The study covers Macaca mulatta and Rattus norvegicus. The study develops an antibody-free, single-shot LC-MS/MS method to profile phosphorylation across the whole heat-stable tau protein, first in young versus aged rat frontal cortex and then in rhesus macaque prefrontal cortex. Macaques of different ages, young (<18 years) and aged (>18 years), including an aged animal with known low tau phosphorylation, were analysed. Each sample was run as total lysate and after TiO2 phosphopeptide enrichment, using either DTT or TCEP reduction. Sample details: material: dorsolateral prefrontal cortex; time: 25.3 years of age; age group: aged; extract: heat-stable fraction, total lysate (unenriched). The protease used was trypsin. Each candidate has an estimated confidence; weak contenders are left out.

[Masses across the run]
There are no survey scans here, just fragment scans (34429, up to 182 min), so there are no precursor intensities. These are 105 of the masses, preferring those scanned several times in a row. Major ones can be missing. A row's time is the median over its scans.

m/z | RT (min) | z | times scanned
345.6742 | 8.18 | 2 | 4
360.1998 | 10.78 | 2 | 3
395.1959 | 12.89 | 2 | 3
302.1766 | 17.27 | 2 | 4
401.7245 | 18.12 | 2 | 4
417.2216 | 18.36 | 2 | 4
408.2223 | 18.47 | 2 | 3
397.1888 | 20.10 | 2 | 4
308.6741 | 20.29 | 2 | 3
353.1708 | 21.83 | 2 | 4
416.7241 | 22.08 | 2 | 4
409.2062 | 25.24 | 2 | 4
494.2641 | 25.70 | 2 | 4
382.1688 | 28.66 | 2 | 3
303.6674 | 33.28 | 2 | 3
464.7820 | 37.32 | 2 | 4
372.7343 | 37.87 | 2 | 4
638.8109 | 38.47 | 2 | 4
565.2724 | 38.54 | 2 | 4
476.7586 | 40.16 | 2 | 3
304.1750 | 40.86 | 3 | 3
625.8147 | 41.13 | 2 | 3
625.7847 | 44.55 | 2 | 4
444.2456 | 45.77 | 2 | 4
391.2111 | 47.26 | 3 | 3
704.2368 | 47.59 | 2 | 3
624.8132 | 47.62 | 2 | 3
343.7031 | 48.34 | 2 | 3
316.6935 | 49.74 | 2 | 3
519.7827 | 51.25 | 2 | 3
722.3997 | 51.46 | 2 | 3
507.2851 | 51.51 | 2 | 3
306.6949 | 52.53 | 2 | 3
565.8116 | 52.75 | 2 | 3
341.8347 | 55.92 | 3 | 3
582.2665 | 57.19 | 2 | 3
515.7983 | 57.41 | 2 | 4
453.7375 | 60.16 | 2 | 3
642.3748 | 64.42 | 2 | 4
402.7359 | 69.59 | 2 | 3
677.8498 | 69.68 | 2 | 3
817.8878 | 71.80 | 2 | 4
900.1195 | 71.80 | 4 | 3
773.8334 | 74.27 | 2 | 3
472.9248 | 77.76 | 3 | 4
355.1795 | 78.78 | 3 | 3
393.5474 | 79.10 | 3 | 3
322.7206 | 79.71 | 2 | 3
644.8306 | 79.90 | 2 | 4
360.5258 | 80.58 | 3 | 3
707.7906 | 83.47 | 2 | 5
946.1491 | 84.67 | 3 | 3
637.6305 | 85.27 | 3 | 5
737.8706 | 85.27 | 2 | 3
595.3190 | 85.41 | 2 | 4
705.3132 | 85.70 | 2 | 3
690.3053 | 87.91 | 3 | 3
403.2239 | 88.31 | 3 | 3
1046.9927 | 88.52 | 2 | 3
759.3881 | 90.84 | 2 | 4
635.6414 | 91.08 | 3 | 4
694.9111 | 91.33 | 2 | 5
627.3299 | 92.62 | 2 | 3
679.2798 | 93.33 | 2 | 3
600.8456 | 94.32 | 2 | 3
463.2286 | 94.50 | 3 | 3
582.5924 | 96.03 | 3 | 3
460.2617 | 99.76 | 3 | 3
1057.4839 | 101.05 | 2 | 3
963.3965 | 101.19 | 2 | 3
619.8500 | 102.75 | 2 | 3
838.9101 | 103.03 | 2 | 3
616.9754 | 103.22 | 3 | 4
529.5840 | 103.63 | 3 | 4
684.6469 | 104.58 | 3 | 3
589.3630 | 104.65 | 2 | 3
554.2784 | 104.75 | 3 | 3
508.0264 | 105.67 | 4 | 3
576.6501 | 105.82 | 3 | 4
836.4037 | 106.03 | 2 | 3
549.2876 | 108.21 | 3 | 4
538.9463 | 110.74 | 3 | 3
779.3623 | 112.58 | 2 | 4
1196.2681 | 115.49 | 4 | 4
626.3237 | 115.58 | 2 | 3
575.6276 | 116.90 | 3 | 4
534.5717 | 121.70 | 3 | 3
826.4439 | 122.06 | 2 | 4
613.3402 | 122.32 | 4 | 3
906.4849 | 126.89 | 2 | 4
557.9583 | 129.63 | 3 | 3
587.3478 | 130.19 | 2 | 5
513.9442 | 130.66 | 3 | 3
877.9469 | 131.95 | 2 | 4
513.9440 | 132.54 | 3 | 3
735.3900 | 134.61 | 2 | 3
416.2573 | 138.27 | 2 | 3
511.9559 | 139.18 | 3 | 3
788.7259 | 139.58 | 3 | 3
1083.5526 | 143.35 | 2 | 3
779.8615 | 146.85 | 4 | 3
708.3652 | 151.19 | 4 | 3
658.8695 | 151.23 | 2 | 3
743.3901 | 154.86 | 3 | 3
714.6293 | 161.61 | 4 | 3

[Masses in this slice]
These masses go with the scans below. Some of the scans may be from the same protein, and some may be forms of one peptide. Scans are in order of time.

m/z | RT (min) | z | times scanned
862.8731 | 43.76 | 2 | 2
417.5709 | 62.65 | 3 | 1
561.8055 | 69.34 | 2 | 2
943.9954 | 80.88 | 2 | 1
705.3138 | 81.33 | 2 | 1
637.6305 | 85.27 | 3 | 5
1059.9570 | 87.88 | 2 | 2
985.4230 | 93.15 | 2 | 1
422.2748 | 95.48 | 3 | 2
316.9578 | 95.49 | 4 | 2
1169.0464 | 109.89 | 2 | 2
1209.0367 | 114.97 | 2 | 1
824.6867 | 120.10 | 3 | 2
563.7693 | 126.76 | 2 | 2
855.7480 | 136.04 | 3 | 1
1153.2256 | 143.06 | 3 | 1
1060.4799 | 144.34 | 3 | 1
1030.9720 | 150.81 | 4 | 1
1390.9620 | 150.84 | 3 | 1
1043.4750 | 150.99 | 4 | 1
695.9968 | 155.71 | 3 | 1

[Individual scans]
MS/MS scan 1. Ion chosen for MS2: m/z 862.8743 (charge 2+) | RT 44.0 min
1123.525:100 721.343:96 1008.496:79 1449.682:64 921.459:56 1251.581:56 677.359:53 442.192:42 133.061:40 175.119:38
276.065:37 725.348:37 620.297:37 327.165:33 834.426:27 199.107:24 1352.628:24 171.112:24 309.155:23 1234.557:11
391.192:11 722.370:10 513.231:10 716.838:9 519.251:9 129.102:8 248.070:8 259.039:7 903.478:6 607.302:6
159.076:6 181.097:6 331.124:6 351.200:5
Fragment matches: 1123.53: y10, 721.34: y6, 1008.50: y9, 1449.68: y13, 921.46: y8, 1251.58: y11, 442.19: PTQD internal, 175.12: y1, 276.07: b2, 725.35: y13^2, 620.30: y5, 327.17: PTQ internal, 834.43: y7, 199.11: PT internal, 1352.63: y12, 171.11: PT-28 internal, 309.16: PTQ-18 internal, 1234.56: y11-17, 391.19: y3, 716.84: y13-17^2, 519.25: y4, 248.07: a2, 181.10: PT-18 internal, 331.12: QDS internal
ID: DC(cam)PTQDSSITTQTDR (confidence 0.99)
Protein: Ankyrin 2 (ANK2, F7H4E8)

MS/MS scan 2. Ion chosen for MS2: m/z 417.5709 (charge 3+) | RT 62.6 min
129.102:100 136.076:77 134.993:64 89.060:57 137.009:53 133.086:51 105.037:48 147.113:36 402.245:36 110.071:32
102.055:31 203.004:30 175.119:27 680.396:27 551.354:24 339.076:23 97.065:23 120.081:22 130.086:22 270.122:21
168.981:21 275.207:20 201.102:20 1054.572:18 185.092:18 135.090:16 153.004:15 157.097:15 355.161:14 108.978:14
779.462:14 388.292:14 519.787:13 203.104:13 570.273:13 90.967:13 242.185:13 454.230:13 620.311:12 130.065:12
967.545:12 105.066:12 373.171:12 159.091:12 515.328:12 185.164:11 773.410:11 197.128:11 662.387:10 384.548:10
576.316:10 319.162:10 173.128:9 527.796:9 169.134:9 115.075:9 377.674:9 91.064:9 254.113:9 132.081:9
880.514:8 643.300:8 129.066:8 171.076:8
Fragment matches: 129.10: y1-18, 136.08: immonium Y, 147.11: y1, 102.06: immonium E, 680.40: y5, 551.35: y4, 130.09: y1-17, 275.21: y2, 1054.57: y9, 779.46: y6, 388.29: y3, 454.23: b5-18, 967.55: y8, 373.17: PSST internal, 197.13: b2, 662.39: y5-18, 384.55: y10^3, 576.32: y10^2, 527.80: y9^2, 169.13: a2, 880.51: y7
ID: VPSSTVEYLKK (confidence 0.99)
Protein: Mth938 domain-containing protein (EGK_06711, A0A8J8YAY0)

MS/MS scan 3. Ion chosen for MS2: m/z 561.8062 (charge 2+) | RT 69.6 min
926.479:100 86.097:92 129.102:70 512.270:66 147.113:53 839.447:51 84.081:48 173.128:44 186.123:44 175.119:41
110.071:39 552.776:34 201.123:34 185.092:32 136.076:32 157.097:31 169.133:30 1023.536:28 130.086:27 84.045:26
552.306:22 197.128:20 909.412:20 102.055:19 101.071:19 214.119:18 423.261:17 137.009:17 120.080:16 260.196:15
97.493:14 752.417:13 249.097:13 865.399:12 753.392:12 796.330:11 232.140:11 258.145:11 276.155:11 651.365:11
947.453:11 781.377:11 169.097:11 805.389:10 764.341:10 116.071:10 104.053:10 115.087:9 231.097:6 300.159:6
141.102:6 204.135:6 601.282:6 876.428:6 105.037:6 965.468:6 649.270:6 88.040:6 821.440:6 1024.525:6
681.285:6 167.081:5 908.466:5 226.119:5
Relative to scan 2, this peptide measures about 128.09 Da lighter. Shared peaks include scan 2's b2 and y1. Moved by the same mass: that scan's y3 to 260.20 (y2 here), y4 to 423.26 (y3 here), y5 to 552.31 (y4 here), y6 to 651.37 (y5 here), y7 to 752.42 (y6 here).
Fragment matches: 926.48: y8, 86.10: immonium L/I, 129.10: y1-18, 512.27: y9^2, 147.11: y1, 839.45: y7, 84.08: immonium K-17, 173.13: TV-28 internal, 201.12: TV internal, 185.09: PS internal, 136.08: immonium Y, 157.10: PS-28 internal, 169.13: a2, 1023.54: y9, 130.09: y1-17, 84.05: immonium E-18, 552.31: y4, 197.13: b2, 102.06: immonium E, 423.26: y3, 260.20: y2, 752.42: y6, 651.37: y5, 601.28: PSSTVE internal, 821.44: y7-18, 167.08: PS-18 internal, 908.47: y8-18
ID: VPSSTVEYLK (confidence 0.99)
Protein: Mth938 domain-containing protein (EGK_06711, A0A8J8YAY0)

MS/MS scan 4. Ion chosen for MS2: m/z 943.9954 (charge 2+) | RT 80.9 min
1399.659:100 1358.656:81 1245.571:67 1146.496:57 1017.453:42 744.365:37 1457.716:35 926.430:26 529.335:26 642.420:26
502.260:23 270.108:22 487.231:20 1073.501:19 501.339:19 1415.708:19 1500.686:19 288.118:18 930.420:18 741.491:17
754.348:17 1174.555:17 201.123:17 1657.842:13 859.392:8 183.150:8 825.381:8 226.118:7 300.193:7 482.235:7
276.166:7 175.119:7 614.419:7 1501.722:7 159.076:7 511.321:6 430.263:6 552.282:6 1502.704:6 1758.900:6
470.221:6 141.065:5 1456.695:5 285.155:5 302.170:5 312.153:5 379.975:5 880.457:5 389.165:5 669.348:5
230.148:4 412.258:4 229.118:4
Fragment matches: 1358.66: y12, 1245.57: y11, 1146.50: y10, 1017.45: y9, 744.37: y6, 1457.72: y13, 529.34: b5, 642.42: b6, 502.26: y4, 270.11: ESA-18 internal, 501.34: a5, 288.12: ESA internal, 930.42: y8, 741.49: b7, 201.12: SL internal, 1657.84: y15, 859.39: y7, 226.12: QP internal, 300.19: SLV internal, 276.17: y2, 175.12: y1, 159.08: SA internal, 511.32: b5-18, 430.26: b4, 1758.90: y16, 141.07: SA-18 internal, 302.17: TSL internal, 230.15: b2, 412.26: b4-18, 229.12: VE internal
ID: KTSLVIVESADNQPETR (confidence 0.99)
Protein: Ankyrin 2 (ANK2, F7H4E8)

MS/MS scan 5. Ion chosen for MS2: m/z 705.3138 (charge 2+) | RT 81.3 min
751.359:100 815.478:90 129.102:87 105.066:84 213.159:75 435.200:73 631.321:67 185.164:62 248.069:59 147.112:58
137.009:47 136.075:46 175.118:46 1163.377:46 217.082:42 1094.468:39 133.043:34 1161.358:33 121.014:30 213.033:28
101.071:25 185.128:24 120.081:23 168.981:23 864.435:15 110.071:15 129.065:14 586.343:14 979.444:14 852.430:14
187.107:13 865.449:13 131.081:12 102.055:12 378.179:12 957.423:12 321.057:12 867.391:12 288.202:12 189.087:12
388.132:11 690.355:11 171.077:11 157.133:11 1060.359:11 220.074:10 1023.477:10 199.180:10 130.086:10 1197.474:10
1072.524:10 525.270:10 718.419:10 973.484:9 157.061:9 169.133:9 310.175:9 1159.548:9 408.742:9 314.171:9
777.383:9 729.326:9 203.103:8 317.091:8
Fragment matches: 175.12: y1, 217.08: b2, 1094.47: y9, 979.44: y8, 102.06: immonium E, 288.20: y2, 189.09: a2, 690.36: y5, 777.38: y6
ID: TDVDSDSWSEIR (confidence 0.90)
Protein: Ankyrin 2 (ANK2, F7H4E8)

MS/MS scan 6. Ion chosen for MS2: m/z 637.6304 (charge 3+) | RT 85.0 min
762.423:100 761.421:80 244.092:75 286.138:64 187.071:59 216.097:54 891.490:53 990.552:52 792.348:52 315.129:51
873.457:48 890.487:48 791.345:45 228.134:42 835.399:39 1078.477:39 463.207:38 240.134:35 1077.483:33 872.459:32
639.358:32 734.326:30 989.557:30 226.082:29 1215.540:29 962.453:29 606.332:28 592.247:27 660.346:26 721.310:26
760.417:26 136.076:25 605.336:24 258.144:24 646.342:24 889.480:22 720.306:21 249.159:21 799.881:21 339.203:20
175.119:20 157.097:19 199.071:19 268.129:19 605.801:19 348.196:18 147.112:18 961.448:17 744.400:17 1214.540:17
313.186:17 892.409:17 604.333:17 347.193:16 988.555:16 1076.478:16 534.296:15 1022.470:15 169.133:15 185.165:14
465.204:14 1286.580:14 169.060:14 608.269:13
Fragment matches: no assignments
ID: not identified

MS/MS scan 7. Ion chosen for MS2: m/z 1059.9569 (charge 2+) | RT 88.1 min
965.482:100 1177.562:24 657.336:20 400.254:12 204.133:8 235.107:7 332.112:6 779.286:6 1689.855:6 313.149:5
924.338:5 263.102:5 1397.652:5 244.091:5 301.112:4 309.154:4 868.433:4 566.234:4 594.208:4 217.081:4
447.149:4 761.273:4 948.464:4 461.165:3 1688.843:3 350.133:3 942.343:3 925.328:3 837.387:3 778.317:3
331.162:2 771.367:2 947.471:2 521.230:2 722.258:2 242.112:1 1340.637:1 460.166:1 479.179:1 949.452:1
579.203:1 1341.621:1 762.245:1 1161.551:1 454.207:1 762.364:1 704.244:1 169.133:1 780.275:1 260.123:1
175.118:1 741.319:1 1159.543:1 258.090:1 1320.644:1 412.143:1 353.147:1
Fragment matches: 965.48: y9, 1177.56: y11, 657.34: y6, 400.25: y4, 204.13: y2, 235.11: a2, 779.29: b7, 924.34: b8-18, 263.10: b2, 1397.65: y13, 244.09: DQ internal, 301.11: DQG internal, 309.15: PPN internal, 868.43: y8, 566.23: PPNPC(cam) internal, 594.21: b5, 217.08: SE internal, 761.27: b7-18, 948.46: y9-17, 461.17: b4-18, 350.13: b3, 942.34: b8, 925.33: b8-17, 521.23: PDPPN internal, 722.26: b6, 1340.64: y12, 460.17: SEDQ internal, 479.18: b4, 762.25: b7-17, 454.21: PC(cam)PV internal, 704.24: b6-18, 1159.54: y11-18, 258.09: PC(cam) internal
ID: DFSEDQGYPDPPNPC(cam)PVGK (confidence 0.99)
Protein: Neuroendocrine protein 7B2 (SCG5, I0FU81)

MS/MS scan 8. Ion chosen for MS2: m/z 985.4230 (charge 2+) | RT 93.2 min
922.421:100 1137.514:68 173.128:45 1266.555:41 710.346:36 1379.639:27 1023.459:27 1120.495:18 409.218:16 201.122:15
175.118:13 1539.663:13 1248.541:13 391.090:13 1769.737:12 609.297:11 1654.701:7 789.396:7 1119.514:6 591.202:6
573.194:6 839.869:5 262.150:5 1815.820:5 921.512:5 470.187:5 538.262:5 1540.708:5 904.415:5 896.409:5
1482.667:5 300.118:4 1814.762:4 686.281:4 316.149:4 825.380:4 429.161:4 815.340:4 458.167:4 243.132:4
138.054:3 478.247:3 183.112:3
Fragment matches: 922.42: y8, 1137.51: y10, 173.13: a2, 1266.56: y11, 710.35: y6, 1379.64: y12, 1023.46: y9, 1120.50: y10-17, 409.22: y3, 201.12: b2, 175.12: y1, 1539.66: y14, 1248.54: y11-18, 391.09: DDGC internal, 1769.74: y16, 609.30: y5, 1654.70: y15, 1119.51: y10-18, 591.20: b6, 573.19: b6-18, 262.15: y2, 470.19: b5-18, 538.26: y4, 904.42: y8-18, 1482.67: y13, 686.28: b7-18, 316.15: b3, 825.38: y7, 243.13: LE internal, 183.11: b2-18
ID: TVDDGCLENTPDTAEFSR (confidence 0.99)
Protein: Neuroendocrine protein 7B2 (SCG5, I0FU81)

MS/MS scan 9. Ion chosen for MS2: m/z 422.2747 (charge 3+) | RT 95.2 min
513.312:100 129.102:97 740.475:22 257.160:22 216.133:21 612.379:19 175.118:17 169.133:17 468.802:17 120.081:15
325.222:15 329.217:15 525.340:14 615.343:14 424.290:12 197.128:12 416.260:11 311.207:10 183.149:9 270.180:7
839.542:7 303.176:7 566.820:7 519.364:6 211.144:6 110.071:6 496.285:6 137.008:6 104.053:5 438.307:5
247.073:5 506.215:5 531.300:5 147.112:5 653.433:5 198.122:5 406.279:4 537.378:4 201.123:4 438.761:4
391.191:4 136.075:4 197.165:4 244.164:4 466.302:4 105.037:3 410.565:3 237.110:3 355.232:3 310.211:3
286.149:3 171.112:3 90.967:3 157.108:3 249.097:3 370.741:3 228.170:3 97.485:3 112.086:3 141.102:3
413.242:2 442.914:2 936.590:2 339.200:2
Fragment matches: 513.31: y4, 740.48: y6, 257.16: y4^2, 216.13: b2, 612.38: y5, 175.12: y1, 169.13: PV-28 internal, 468.80: y8^2, 325.22: PVK internal, 329.22: b3, 525.34: b5, 424.29: PVKV internal, 197.13: PV internal, 416.26: y3, 311.21: b3-18, 183.15: LP-28 internal, 839.54: y7, 303.18: y2, 211.14: LP internal, 496.29: y4-17, 438.31: KLPV internal, 653.43: b6, 198.12: b2-18, 310.21: LPV internal, 286.15: y2-17, 157.11: y1-18, 370.74: y6^2, 228.17: VK internal, 112.09: immonium R-17, 936.59: y8, 339.20: PLQ internal
ID: SKLPVKVPLQR (confidence 0.98)
Protein: Ankyrin 2 (ANK2, F7H4E8)

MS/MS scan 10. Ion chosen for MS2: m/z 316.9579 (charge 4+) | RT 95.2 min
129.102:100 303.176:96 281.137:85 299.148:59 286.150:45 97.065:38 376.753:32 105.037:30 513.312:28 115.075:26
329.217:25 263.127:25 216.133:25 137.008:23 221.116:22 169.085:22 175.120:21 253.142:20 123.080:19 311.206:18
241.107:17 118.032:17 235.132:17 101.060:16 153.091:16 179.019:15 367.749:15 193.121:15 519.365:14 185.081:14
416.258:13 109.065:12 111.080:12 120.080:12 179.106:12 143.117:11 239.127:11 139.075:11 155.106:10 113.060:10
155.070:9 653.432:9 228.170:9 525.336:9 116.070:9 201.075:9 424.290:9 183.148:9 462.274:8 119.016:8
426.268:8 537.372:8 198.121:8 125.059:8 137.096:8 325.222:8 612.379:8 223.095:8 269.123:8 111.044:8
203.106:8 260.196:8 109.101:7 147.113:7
Same neutral mass as scan 9, at another charge and at about the same time. The peaks in common include scan 9's b3, b5, b6, y1, y2, y3, y4 and y5.
Fragment matches: 303.18: y2, 286.15: y2-17, 376.75: b7^2, 513.31: y4, 329.22: b3, 216.13: b2, 175.12: y1, 311.21: b3-18, 367.75: b7-18^2, 416.26: y3, 653.43: b6, 525.34: b5, 424.29: PVKV internal, 426.27: b4, 198.12: b2-18, 325.22: PVK internal, 612.38: y5
ID: SKLPVKVPLQR (confidence 0.99)
Protein: Ankyrin 2 (ANK2, F7H4E8)

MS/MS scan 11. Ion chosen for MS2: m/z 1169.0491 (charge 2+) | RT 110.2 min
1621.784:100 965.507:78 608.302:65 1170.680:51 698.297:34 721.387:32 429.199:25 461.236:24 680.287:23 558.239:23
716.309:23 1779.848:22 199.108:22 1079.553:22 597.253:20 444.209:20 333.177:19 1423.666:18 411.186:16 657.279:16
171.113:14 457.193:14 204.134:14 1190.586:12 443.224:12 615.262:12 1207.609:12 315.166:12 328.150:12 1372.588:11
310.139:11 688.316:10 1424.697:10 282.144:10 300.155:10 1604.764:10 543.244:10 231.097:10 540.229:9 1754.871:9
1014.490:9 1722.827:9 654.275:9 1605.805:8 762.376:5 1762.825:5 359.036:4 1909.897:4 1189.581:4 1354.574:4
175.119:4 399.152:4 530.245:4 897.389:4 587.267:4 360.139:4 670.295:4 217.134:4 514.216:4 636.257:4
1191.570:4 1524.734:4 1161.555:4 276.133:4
Fragment matches: 1621.78: y14, 965.51: y8, 608.30: y5, 698.30: b7-18, 721.39: y6, 429.20: b4, 461.24: y4, 558.24: b5, 716.31: b7, 1779.85: y16, 199.11: b2, 1079.55: y9, 597.25: b6-18, 444.21: y4-17, 333.18: y3, 411.19: b4-18, 657.28: PTSEQN internal, 171.11: a2, 457.19: PTEE internal, 204.13: y2, 1190.59: y10-17, 443.22: y4-18, 615.26: b6, 1207.61: y10, 315.17: y3-18, 328.15: PTE internal, 1372.59: b13, 310.14: PTE-18 internal, 688.32: a7, 282.14: b3-18, 300.16: b3, 1604.76: y14-17, 543.24: PTSEQ internal, 231.10: TE internal, 540.23: b5-18, 1722.83: y15, 762.38: PFLFQE internal, 1762.83: y16-17, 1354.57: b13-18, 530.25: a5, 587.27: a6, 360.14: TEE internal, 514.22: PTEEG internal, 1524.73: y13, 276.13: FQ internal
ID: TPTEEGTPTSEQNPFLFQEGK (confidence 0.99)
Protein: Ankyrin 2 (ANK2, F7H4E8)

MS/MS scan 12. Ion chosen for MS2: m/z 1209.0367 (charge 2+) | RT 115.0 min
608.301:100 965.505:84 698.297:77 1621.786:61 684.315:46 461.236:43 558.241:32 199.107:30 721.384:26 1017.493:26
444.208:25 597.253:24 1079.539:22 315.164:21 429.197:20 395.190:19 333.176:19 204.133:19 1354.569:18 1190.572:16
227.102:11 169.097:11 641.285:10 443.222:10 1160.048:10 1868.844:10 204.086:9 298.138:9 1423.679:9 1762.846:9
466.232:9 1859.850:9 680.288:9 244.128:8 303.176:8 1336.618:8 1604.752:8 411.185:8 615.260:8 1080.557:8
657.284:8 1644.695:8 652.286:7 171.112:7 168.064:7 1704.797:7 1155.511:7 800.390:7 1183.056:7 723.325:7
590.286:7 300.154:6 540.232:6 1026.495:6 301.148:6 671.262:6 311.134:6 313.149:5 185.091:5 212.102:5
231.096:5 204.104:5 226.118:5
Against scan 11, the neutral mass is about 79.98 Da heavier. Recurring here: scan 11's y2, y3, y4, y5, y6, y8, y9 and y14.
Fragment matches: 608.30: y5, 965.51: y8, 698.30: b7-98, 1621.79: y14, 461.24: y4, 558.24: b5, 199.11: b2, 721.38: y6, 444.21: y4-17, 597.25: b6-18, 1079.54: y9, 315.16: y3-18, 429.20: b4, 333.18: y3, 204.13: y2, 1354.57: b13-98, 1190.57: y10-17, 443.22: y4-18, 1160.05: parent-98^2, 1423.68: y12, 1604.75: y14-17, 411.19: b4-18, 615.26: b6, 657.28: PTSEQN internal, 171.11: a2, 590.29: y5-18, 300.15: b3, 540.23: b5-18, 212.10: NP internal, 231.10: TE internal
ID: TPTEEGT(ph)PTSEQNPFLFQEGK (confidence 0.99)
Protein: Ankyrin 2 (ANK2, F7H4E8)

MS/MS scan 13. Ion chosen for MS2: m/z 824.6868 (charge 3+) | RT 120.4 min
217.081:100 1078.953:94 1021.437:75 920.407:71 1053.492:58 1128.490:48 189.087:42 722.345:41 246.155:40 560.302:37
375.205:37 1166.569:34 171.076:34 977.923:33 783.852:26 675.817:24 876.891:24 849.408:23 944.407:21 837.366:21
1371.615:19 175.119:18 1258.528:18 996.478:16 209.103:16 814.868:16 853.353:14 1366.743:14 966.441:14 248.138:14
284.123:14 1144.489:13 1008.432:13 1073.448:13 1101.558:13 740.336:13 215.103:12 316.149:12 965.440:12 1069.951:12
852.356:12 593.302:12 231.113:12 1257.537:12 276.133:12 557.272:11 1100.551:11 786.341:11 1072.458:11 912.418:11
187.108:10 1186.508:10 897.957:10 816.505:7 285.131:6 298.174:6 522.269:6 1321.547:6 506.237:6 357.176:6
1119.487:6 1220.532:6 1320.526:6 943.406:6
Fragment matches: 217.08: b2, 1078.95: y18^2, 1021.44: y17^2, 920.41: y15^2, 1128.49: y19^2, 189.09: a2, 722.35: y6, 246.16: y2, 977.92: y16^2, 783.85: y13^2, 675.82: y11^2, 876.89: y14^2, 837.37: y7, 175.12: y1, 740.34: y12^2, 215.10: DV internal, 316.15: b3, 1069.95: y18-18^2, 593.30: y5, 187.11: DV-28 internal, 522.27: y4, 1119.49: y19-18^2
ID: TDVDSDSWSEIREDDEAFEAR (confidence 0.99)
Protein: Ankyrin 2 (ANK2, F7H4E8)

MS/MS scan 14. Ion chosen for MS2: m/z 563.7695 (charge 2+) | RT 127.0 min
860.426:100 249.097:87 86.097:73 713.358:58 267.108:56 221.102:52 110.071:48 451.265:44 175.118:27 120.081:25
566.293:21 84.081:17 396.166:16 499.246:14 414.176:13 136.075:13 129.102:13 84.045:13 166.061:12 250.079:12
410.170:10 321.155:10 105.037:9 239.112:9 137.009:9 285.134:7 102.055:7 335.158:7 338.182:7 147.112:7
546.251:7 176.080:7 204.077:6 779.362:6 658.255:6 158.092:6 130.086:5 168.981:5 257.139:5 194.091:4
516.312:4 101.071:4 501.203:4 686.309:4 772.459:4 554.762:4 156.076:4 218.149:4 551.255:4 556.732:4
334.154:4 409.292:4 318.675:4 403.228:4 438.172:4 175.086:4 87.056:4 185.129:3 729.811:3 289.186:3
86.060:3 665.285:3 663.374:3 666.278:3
Fragment matches: 860.43: y6, 249.10: b2-18, 86.10: immonium L/I, 713.36: y5, 267.11: b2, 110.07: immonium H, 451.27: y3, 175.12: y1, 120.08: immonium F, 566.29: y4, 396.17: b3-18, 499.25: y7^2, 414.18: b3, 136.08: immonium Y, 84.05: immonium E-18, 410.17: FFD internal, 321.16: y2-17, 239.11: a2, 285.13: HF internal, 102.06: a1, 338.18: y2, 658.26: b5-18, 158.09: y1-17, 257.14: HF-28 internal, 554.76: parent-18^2
ID: EHFFDLYR (confidence 0.99)
Protein: Ankyrin 2 (ANK2, F7H4E8)

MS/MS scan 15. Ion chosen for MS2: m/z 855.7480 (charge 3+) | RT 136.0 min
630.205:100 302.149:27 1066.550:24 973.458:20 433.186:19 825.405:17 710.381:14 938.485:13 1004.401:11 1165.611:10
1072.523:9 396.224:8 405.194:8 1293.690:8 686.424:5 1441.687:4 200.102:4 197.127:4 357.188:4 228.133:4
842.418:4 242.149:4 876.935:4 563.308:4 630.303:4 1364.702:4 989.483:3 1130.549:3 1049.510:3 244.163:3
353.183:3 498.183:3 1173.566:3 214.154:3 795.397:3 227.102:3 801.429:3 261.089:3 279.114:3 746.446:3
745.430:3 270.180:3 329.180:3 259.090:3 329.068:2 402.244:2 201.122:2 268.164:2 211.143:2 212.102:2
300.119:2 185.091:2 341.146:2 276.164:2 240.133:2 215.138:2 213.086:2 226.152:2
Fragment matches: 1066.55: y9, 825.41: y7, 710.38: y6, 938.49: y8, 1004.40: b9, 1165.61: y10, 396.22: PVAQ internal, 1293.69: y11, 242.15: b2, 563.31: y5, 1364.70: y12, 1049.51: y9-17, 214.15: a2, 329.18: b3, 268.16: PVA internal, 300.12: PDS internal, 276.16: y2
ID: QISC(cam)PDSSEPVAQVQLDFSTVTR as its M+1 isotope (confidence 0.98)
Protein: Ankyrin 2 (ANK2, F7H4E8)

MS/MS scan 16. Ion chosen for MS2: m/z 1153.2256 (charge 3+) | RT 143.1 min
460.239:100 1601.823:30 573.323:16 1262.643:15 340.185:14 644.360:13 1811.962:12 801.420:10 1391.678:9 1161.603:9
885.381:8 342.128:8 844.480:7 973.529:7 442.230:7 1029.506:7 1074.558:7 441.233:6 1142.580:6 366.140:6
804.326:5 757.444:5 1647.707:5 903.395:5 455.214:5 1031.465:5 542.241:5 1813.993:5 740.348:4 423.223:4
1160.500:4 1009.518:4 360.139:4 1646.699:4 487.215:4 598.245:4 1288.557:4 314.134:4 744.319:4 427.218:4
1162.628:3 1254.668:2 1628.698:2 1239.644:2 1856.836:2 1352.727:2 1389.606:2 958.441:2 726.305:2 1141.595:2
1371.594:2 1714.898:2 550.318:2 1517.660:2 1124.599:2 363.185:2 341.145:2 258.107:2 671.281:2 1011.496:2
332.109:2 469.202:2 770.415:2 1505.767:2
Fragment matches: 460.24: y4, 1601.82: y15, 573.32: y5, 1262.64: y12, 340.19: EPL internal, 644.36: y6, 1811.96: y17, 801.42: y15^2, 1391.68: y13, 1161.60: y11, 885.38: b8-18, 342.13: b3-18, 844.48: y8, 973.53: y9, 442.23: y4-18, 1074.56: y10, 441.23: PLET internal, 804.33: b7, 757.44: y7, 1647.71: b16+i, 903.40: b8, 455.21: b4-18, 1031.47: b9, 542.24: b5-18, 1160.50: b10, 360.14: b3, 1646.70: b16, 1288.56: b12, 314.13: PES internal, 427.22: LPES internal, 1628.70: b16-18, 1856.84: b18, 1389.61: b13, 1371.59: b13-18, 1714.90: y16, 1517.66: b15, 363.19: y3, 258.11: QE internal, 671.28: b6-18, 332.11: SED internal
ID: EETLSEDVQEGATGAEPLPLETSTESLALPESK (confidence 0.99)
Protein: Ankyrin 2 (ANK2, F7H4E8)

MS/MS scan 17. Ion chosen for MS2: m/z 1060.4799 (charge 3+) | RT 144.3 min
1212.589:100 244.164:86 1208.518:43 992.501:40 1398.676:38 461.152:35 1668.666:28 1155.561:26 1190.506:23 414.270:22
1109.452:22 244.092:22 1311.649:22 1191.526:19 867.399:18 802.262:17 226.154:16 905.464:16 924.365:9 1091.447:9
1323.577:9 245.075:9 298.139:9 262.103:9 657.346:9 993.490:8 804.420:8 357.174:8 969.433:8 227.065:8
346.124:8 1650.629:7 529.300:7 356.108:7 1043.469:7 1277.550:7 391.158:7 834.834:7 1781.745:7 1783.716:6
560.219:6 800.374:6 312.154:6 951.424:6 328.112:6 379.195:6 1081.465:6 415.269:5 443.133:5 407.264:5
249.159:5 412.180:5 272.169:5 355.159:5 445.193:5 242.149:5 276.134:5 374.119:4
Fragment matches: 1212.59: y11, 244.16: y2, 1208.52: b11, 992.50: y9, 1398.68: y13, 461.15: SEED internal, 1668.67: b15, 1155.56: y10, 1190.51: b11-18, 414.27: y4, 1109.45: b10, 244.09: QD internal, 1311.65: y12, 802.26: b7, 226.15: y2-18, 905.46: y8, 1091.45: b10-18, 245.08: ED internal, 657.35: y6, 804.42: y7, 227.07: ED-18 internal, 346.12: b3, 529.30: y5, 356.11: EED-18 internal, 1277.55: b12-18, 391.16: FQD internal, 834.83: b15^2, 1781.75: b16, 328.11: b3-18, 407.26: PPIV internal, 445.19: VSEE internal, 276.13: FQ internal, 374.12: EED internal
ID: ESETCDHPPIVSEEDISVGYSTFQDGIPK (confidence 0.99)
Protein: Ankyrin 2 (ANK2, F7H4E8)

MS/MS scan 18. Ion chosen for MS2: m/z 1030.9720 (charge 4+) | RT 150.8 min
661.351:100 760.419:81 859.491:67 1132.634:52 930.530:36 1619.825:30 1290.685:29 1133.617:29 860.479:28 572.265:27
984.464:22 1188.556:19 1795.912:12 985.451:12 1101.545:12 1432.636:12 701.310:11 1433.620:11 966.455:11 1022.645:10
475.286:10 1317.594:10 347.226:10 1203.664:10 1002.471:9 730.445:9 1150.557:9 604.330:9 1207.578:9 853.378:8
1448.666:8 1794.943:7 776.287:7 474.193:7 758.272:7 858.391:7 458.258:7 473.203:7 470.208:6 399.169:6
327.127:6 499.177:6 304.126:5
Fragment matches: 661.35: y6, 760.42: y7, 859.49: y8, 1132.63: y11, 930.53: y9, 1619.83: y16, 1290.69: y13, 572.27: b5, 984.46: b9-18, 1188.56: b10, 985.45: b9-17, 701.31: b6, 475.29: y4, 1317.59: b11, 347.23: y3, 1203.66: y12, 1002.47: b9, 604.33: y5, 458.26: y4-17
ID: VESQQESTLWEMQSDNASSSFEPTMSATTAVVGEQISK as its M+1 isotope (confidence 0.85); else something else (confidence 0.15)
Protein: Ankyrin 2 (ANK2, F7H4E8)

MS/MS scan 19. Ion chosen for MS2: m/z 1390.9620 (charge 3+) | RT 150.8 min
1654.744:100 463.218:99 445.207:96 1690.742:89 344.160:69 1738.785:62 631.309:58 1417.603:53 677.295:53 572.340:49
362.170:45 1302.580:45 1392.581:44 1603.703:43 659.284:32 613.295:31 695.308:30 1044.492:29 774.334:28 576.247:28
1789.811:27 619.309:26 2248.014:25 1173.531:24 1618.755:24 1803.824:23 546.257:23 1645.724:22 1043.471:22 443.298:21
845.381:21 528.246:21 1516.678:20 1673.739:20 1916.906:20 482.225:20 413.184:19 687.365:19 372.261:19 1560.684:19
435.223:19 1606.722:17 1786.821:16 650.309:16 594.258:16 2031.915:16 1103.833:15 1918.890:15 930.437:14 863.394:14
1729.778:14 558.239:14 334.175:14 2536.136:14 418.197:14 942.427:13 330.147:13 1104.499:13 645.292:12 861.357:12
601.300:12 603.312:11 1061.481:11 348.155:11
Fragment matches: 1654.74: y30^2, 463.22: PTYT internal, 1690.74: y15, 344.16: PTY-18 internal, 1738.79: y32^2, 631.31: PTYTPA internal, 1417.60: y12, 677.30: b6-18, 572.34: y5, 362.17: PTY internal, 1302.58: y11, 1603.70: y14, 695.31: b6, 1044.49: y9, 576.25: b5-18, 2248.01: y20, 1173.53: y10, 1803.82: y16, 1645.72: y30-18^2, 443.30: y4, 845.38: b8-18, 1516.68: y13, 1916.91: y17, 482.23: PPSAE internal, 413.18: b4-18, 687.37: y6, 372.26: y3, 594.26: b5, 2031.92: y18, 863.39: b8, 1729.78: y32-18^2, 942.43: b9-18, 330.15: b3
ID: TMPTYTPAPPSAEYESSLSEDLLSSVDEENNEDEAKPK (confidence 0.99)
Protein: Ankyrin 2 (ANK2, F7H4E8)

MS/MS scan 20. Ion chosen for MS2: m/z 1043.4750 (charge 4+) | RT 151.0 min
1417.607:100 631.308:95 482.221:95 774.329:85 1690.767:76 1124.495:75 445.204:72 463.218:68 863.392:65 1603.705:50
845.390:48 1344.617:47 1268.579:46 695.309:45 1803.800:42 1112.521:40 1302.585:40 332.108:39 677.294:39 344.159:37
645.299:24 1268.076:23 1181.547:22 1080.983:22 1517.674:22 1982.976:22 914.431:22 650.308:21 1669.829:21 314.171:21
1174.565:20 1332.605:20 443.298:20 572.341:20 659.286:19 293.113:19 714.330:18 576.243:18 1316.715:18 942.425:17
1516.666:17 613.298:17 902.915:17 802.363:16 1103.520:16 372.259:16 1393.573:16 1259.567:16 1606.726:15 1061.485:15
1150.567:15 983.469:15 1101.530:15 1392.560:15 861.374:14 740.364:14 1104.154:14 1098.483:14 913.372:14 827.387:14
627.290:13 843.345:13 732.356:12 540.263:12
Same neutral mass as scan 19, at another charge and at about the same time. Shared peaks include that scan's y4, y5, y11, y12, y13, y14, y15 and y16.
Fragment matches: 1417.61: y12, 631.31: PTYTPA internal, 482.22: PPSAE internal, 1690.77: y15, 1124.50: y20^2, 463.22: PTYT internal, 863.39: b8, 1603.71: y14, 845.39: b8-18, 1344.62: b13, 1268.58: y23^2+i, 695.31: b6, 1803.80: y16, 1302.59: y11, 332.11: SED internal, 677.29: b6-18, 1268.08: y23^2, 1080.98: y19^2, 1517.67: y13+i, 1332.61: y24^2, 443.30: y4, 572.34: y5, 293.11: EY internal, 576.24: b5-18, 942.43: b9-18, 1516.67: y13, 802.36: y14^2, 1103.52: y30^3, 372.26: y3, 1259.57: y23-17^2
ID: TMPTYTPAPPSAEYESSLSEDLLSSVDEENNEDEAKPK (confidence 0.90)
Protein: Ankyrin 2 (ANK2, F7H4E8)

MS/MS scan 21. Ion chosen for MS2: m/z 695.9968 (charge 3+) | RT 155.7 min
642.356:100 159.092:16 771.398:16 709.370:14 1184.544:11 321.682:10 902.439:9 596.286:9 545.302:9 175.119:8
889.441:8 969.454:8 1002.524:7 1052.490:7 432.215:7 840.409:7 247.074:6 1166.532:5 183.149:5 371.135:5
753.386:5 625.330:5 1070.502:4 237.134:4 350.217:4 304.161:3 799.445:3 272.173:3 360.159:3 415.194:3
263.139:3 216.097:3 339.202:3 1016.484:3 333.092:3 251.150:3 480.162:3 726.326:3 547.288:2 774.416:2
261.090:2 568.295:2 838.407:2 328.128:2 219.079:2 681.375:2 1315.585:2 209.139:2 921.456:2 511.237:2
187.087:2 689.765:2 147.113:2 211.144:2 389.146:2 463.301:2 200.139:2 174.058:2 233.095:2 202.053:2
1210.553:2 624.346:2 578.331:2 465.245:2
Fragment matches: 642.36: y5, 771.40: y6, 709.37: b6, 1184.54: b10, 321.68: y5^2, 902.44: y7, 596.29: b5, 545.30: y4, 175.12: y1, 969.45: b8, 1052.49: b9-18, 432.22: y3, 840.41: b7, 247.07: b2, 1166.53: b10-18, 183.15: PL-28 internal, 753.39: y6-18, 625.33: y5-17, 1070.50: b9, 237.13: VH internal, 350.22: IVH internal, 304.16: y2, 360.16: b3, 415.19: y3-17, 216.10: TN internal, 339.20: PLQ internal, 1016.48: y8, 251.15: HL internal, 261.09: ME internal, 568.30: a5, 219.08: a2, 681.38: a6, 1315.59: b11, 209.14: VH-28 internal, 511.24: HLME internal, 211.14: PL internal, 463.30: IVHL internal, 233.10: ME-28 internal, 624.35: y5-18, 465.25: DIVH internal
ID: MDIVHLMETNMEPLQER (confidence 0.99)
Protein: Ankyrin 2 (ANK2, F7H4E8)

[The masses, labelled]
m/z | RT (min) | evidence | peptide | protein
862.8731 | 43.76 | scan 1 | DC(cam)PTQDSSITTQTDR | ANK2
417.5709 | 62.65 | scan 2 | VPSSTVEYLKK | Mth938 domain-containing protein (A0A8J8YAY0)
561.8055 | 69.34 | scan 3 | VPSSTVEYLK | Mth938 domain-containing protein (A0A8J8YAY0)
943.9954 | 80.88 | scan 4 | KTSLVIVESADNQPETR | ANK2
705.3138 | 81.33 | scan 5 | TDVDSDSWSEIR | ANK2
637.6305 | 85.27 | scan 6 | unknown | -
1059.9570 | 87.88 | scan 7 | DFSEDQGYPDPPNPC(cam)PVGK | SCG5
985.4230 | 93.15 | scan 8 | TVDDGCLENTPDTAEFSR | SCG5
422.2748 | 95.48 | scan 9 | SKLPVKVPLQR | ANK2
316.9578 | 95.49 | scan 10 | SKLPVKVPLQR | ANK2
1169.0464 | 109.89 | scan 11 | TPTEEGTPTSEQNPFLFQEGK | ANK2
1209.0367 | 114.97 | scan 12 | TPTEEGT(ph)PTSEQNPFLFQEGK | ANK2
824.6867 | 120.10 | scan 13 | TDVDSDSWSEIREDDEAFEAR | ANK2
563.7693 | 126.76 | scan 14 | EHFFDLYR | ANK2
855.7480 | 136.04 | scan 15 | QISC(cam)PDSSEPVAQVQLDFSTVTR as its M+1 isotope | ANK2
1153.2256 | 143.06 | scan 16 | EETLSEDVQEGATGAEPLPLETSTESLALPESK | ANK2
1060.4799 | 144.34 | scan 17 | ESETCDHPPIVSEEDISVGYSTFQDGIPK | ANK2
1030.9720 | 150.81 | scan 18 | VESQQESTLWEMQSDNASSSFEPTMSATTAVVGEQISK as its M+1 isotope | ANK2
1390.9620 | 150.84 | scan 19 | TMPTYTPAPPSAEYESSLSEDLLSSVDEENNEDEAKPK | ANK2
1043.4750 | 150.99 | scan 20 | TMPTYTPAPPSAEYESSLSEDLLSSVDEENNEDEAKPK | ANK2
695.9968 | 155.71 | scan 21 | MDIVHLMETNMEPLQER | ANK2

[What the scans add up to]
- Scans 1, 4, 5, 9, 10, 11, 12, 13, 14, 15, 16, 17, 18, 19, 20 and 21: 13 peptides of Ankyrin 2 (ANK2, F7H4E8). These scans cover residues 2885-2899, 2991-3028, 3034-3054, 3083-3103, 3136-3168, 3237-3259, 3304-3352, 3461-3468, 3639-3655, 3698-3726 and 3839-3855 of its 4045 residues.
- Scans 2 and 3: 2 peptides of Mth938 domain-containing protein (EGK_06711, A0A8J8YAY0). These scans cover residues 77-87 of its 122 residues.
- Scans 7 and 8: 2 peptides of Neuroendocrine protein 7B2 (SCG5, I0FU81). These scans cover residues 106-142 of its 212 residues.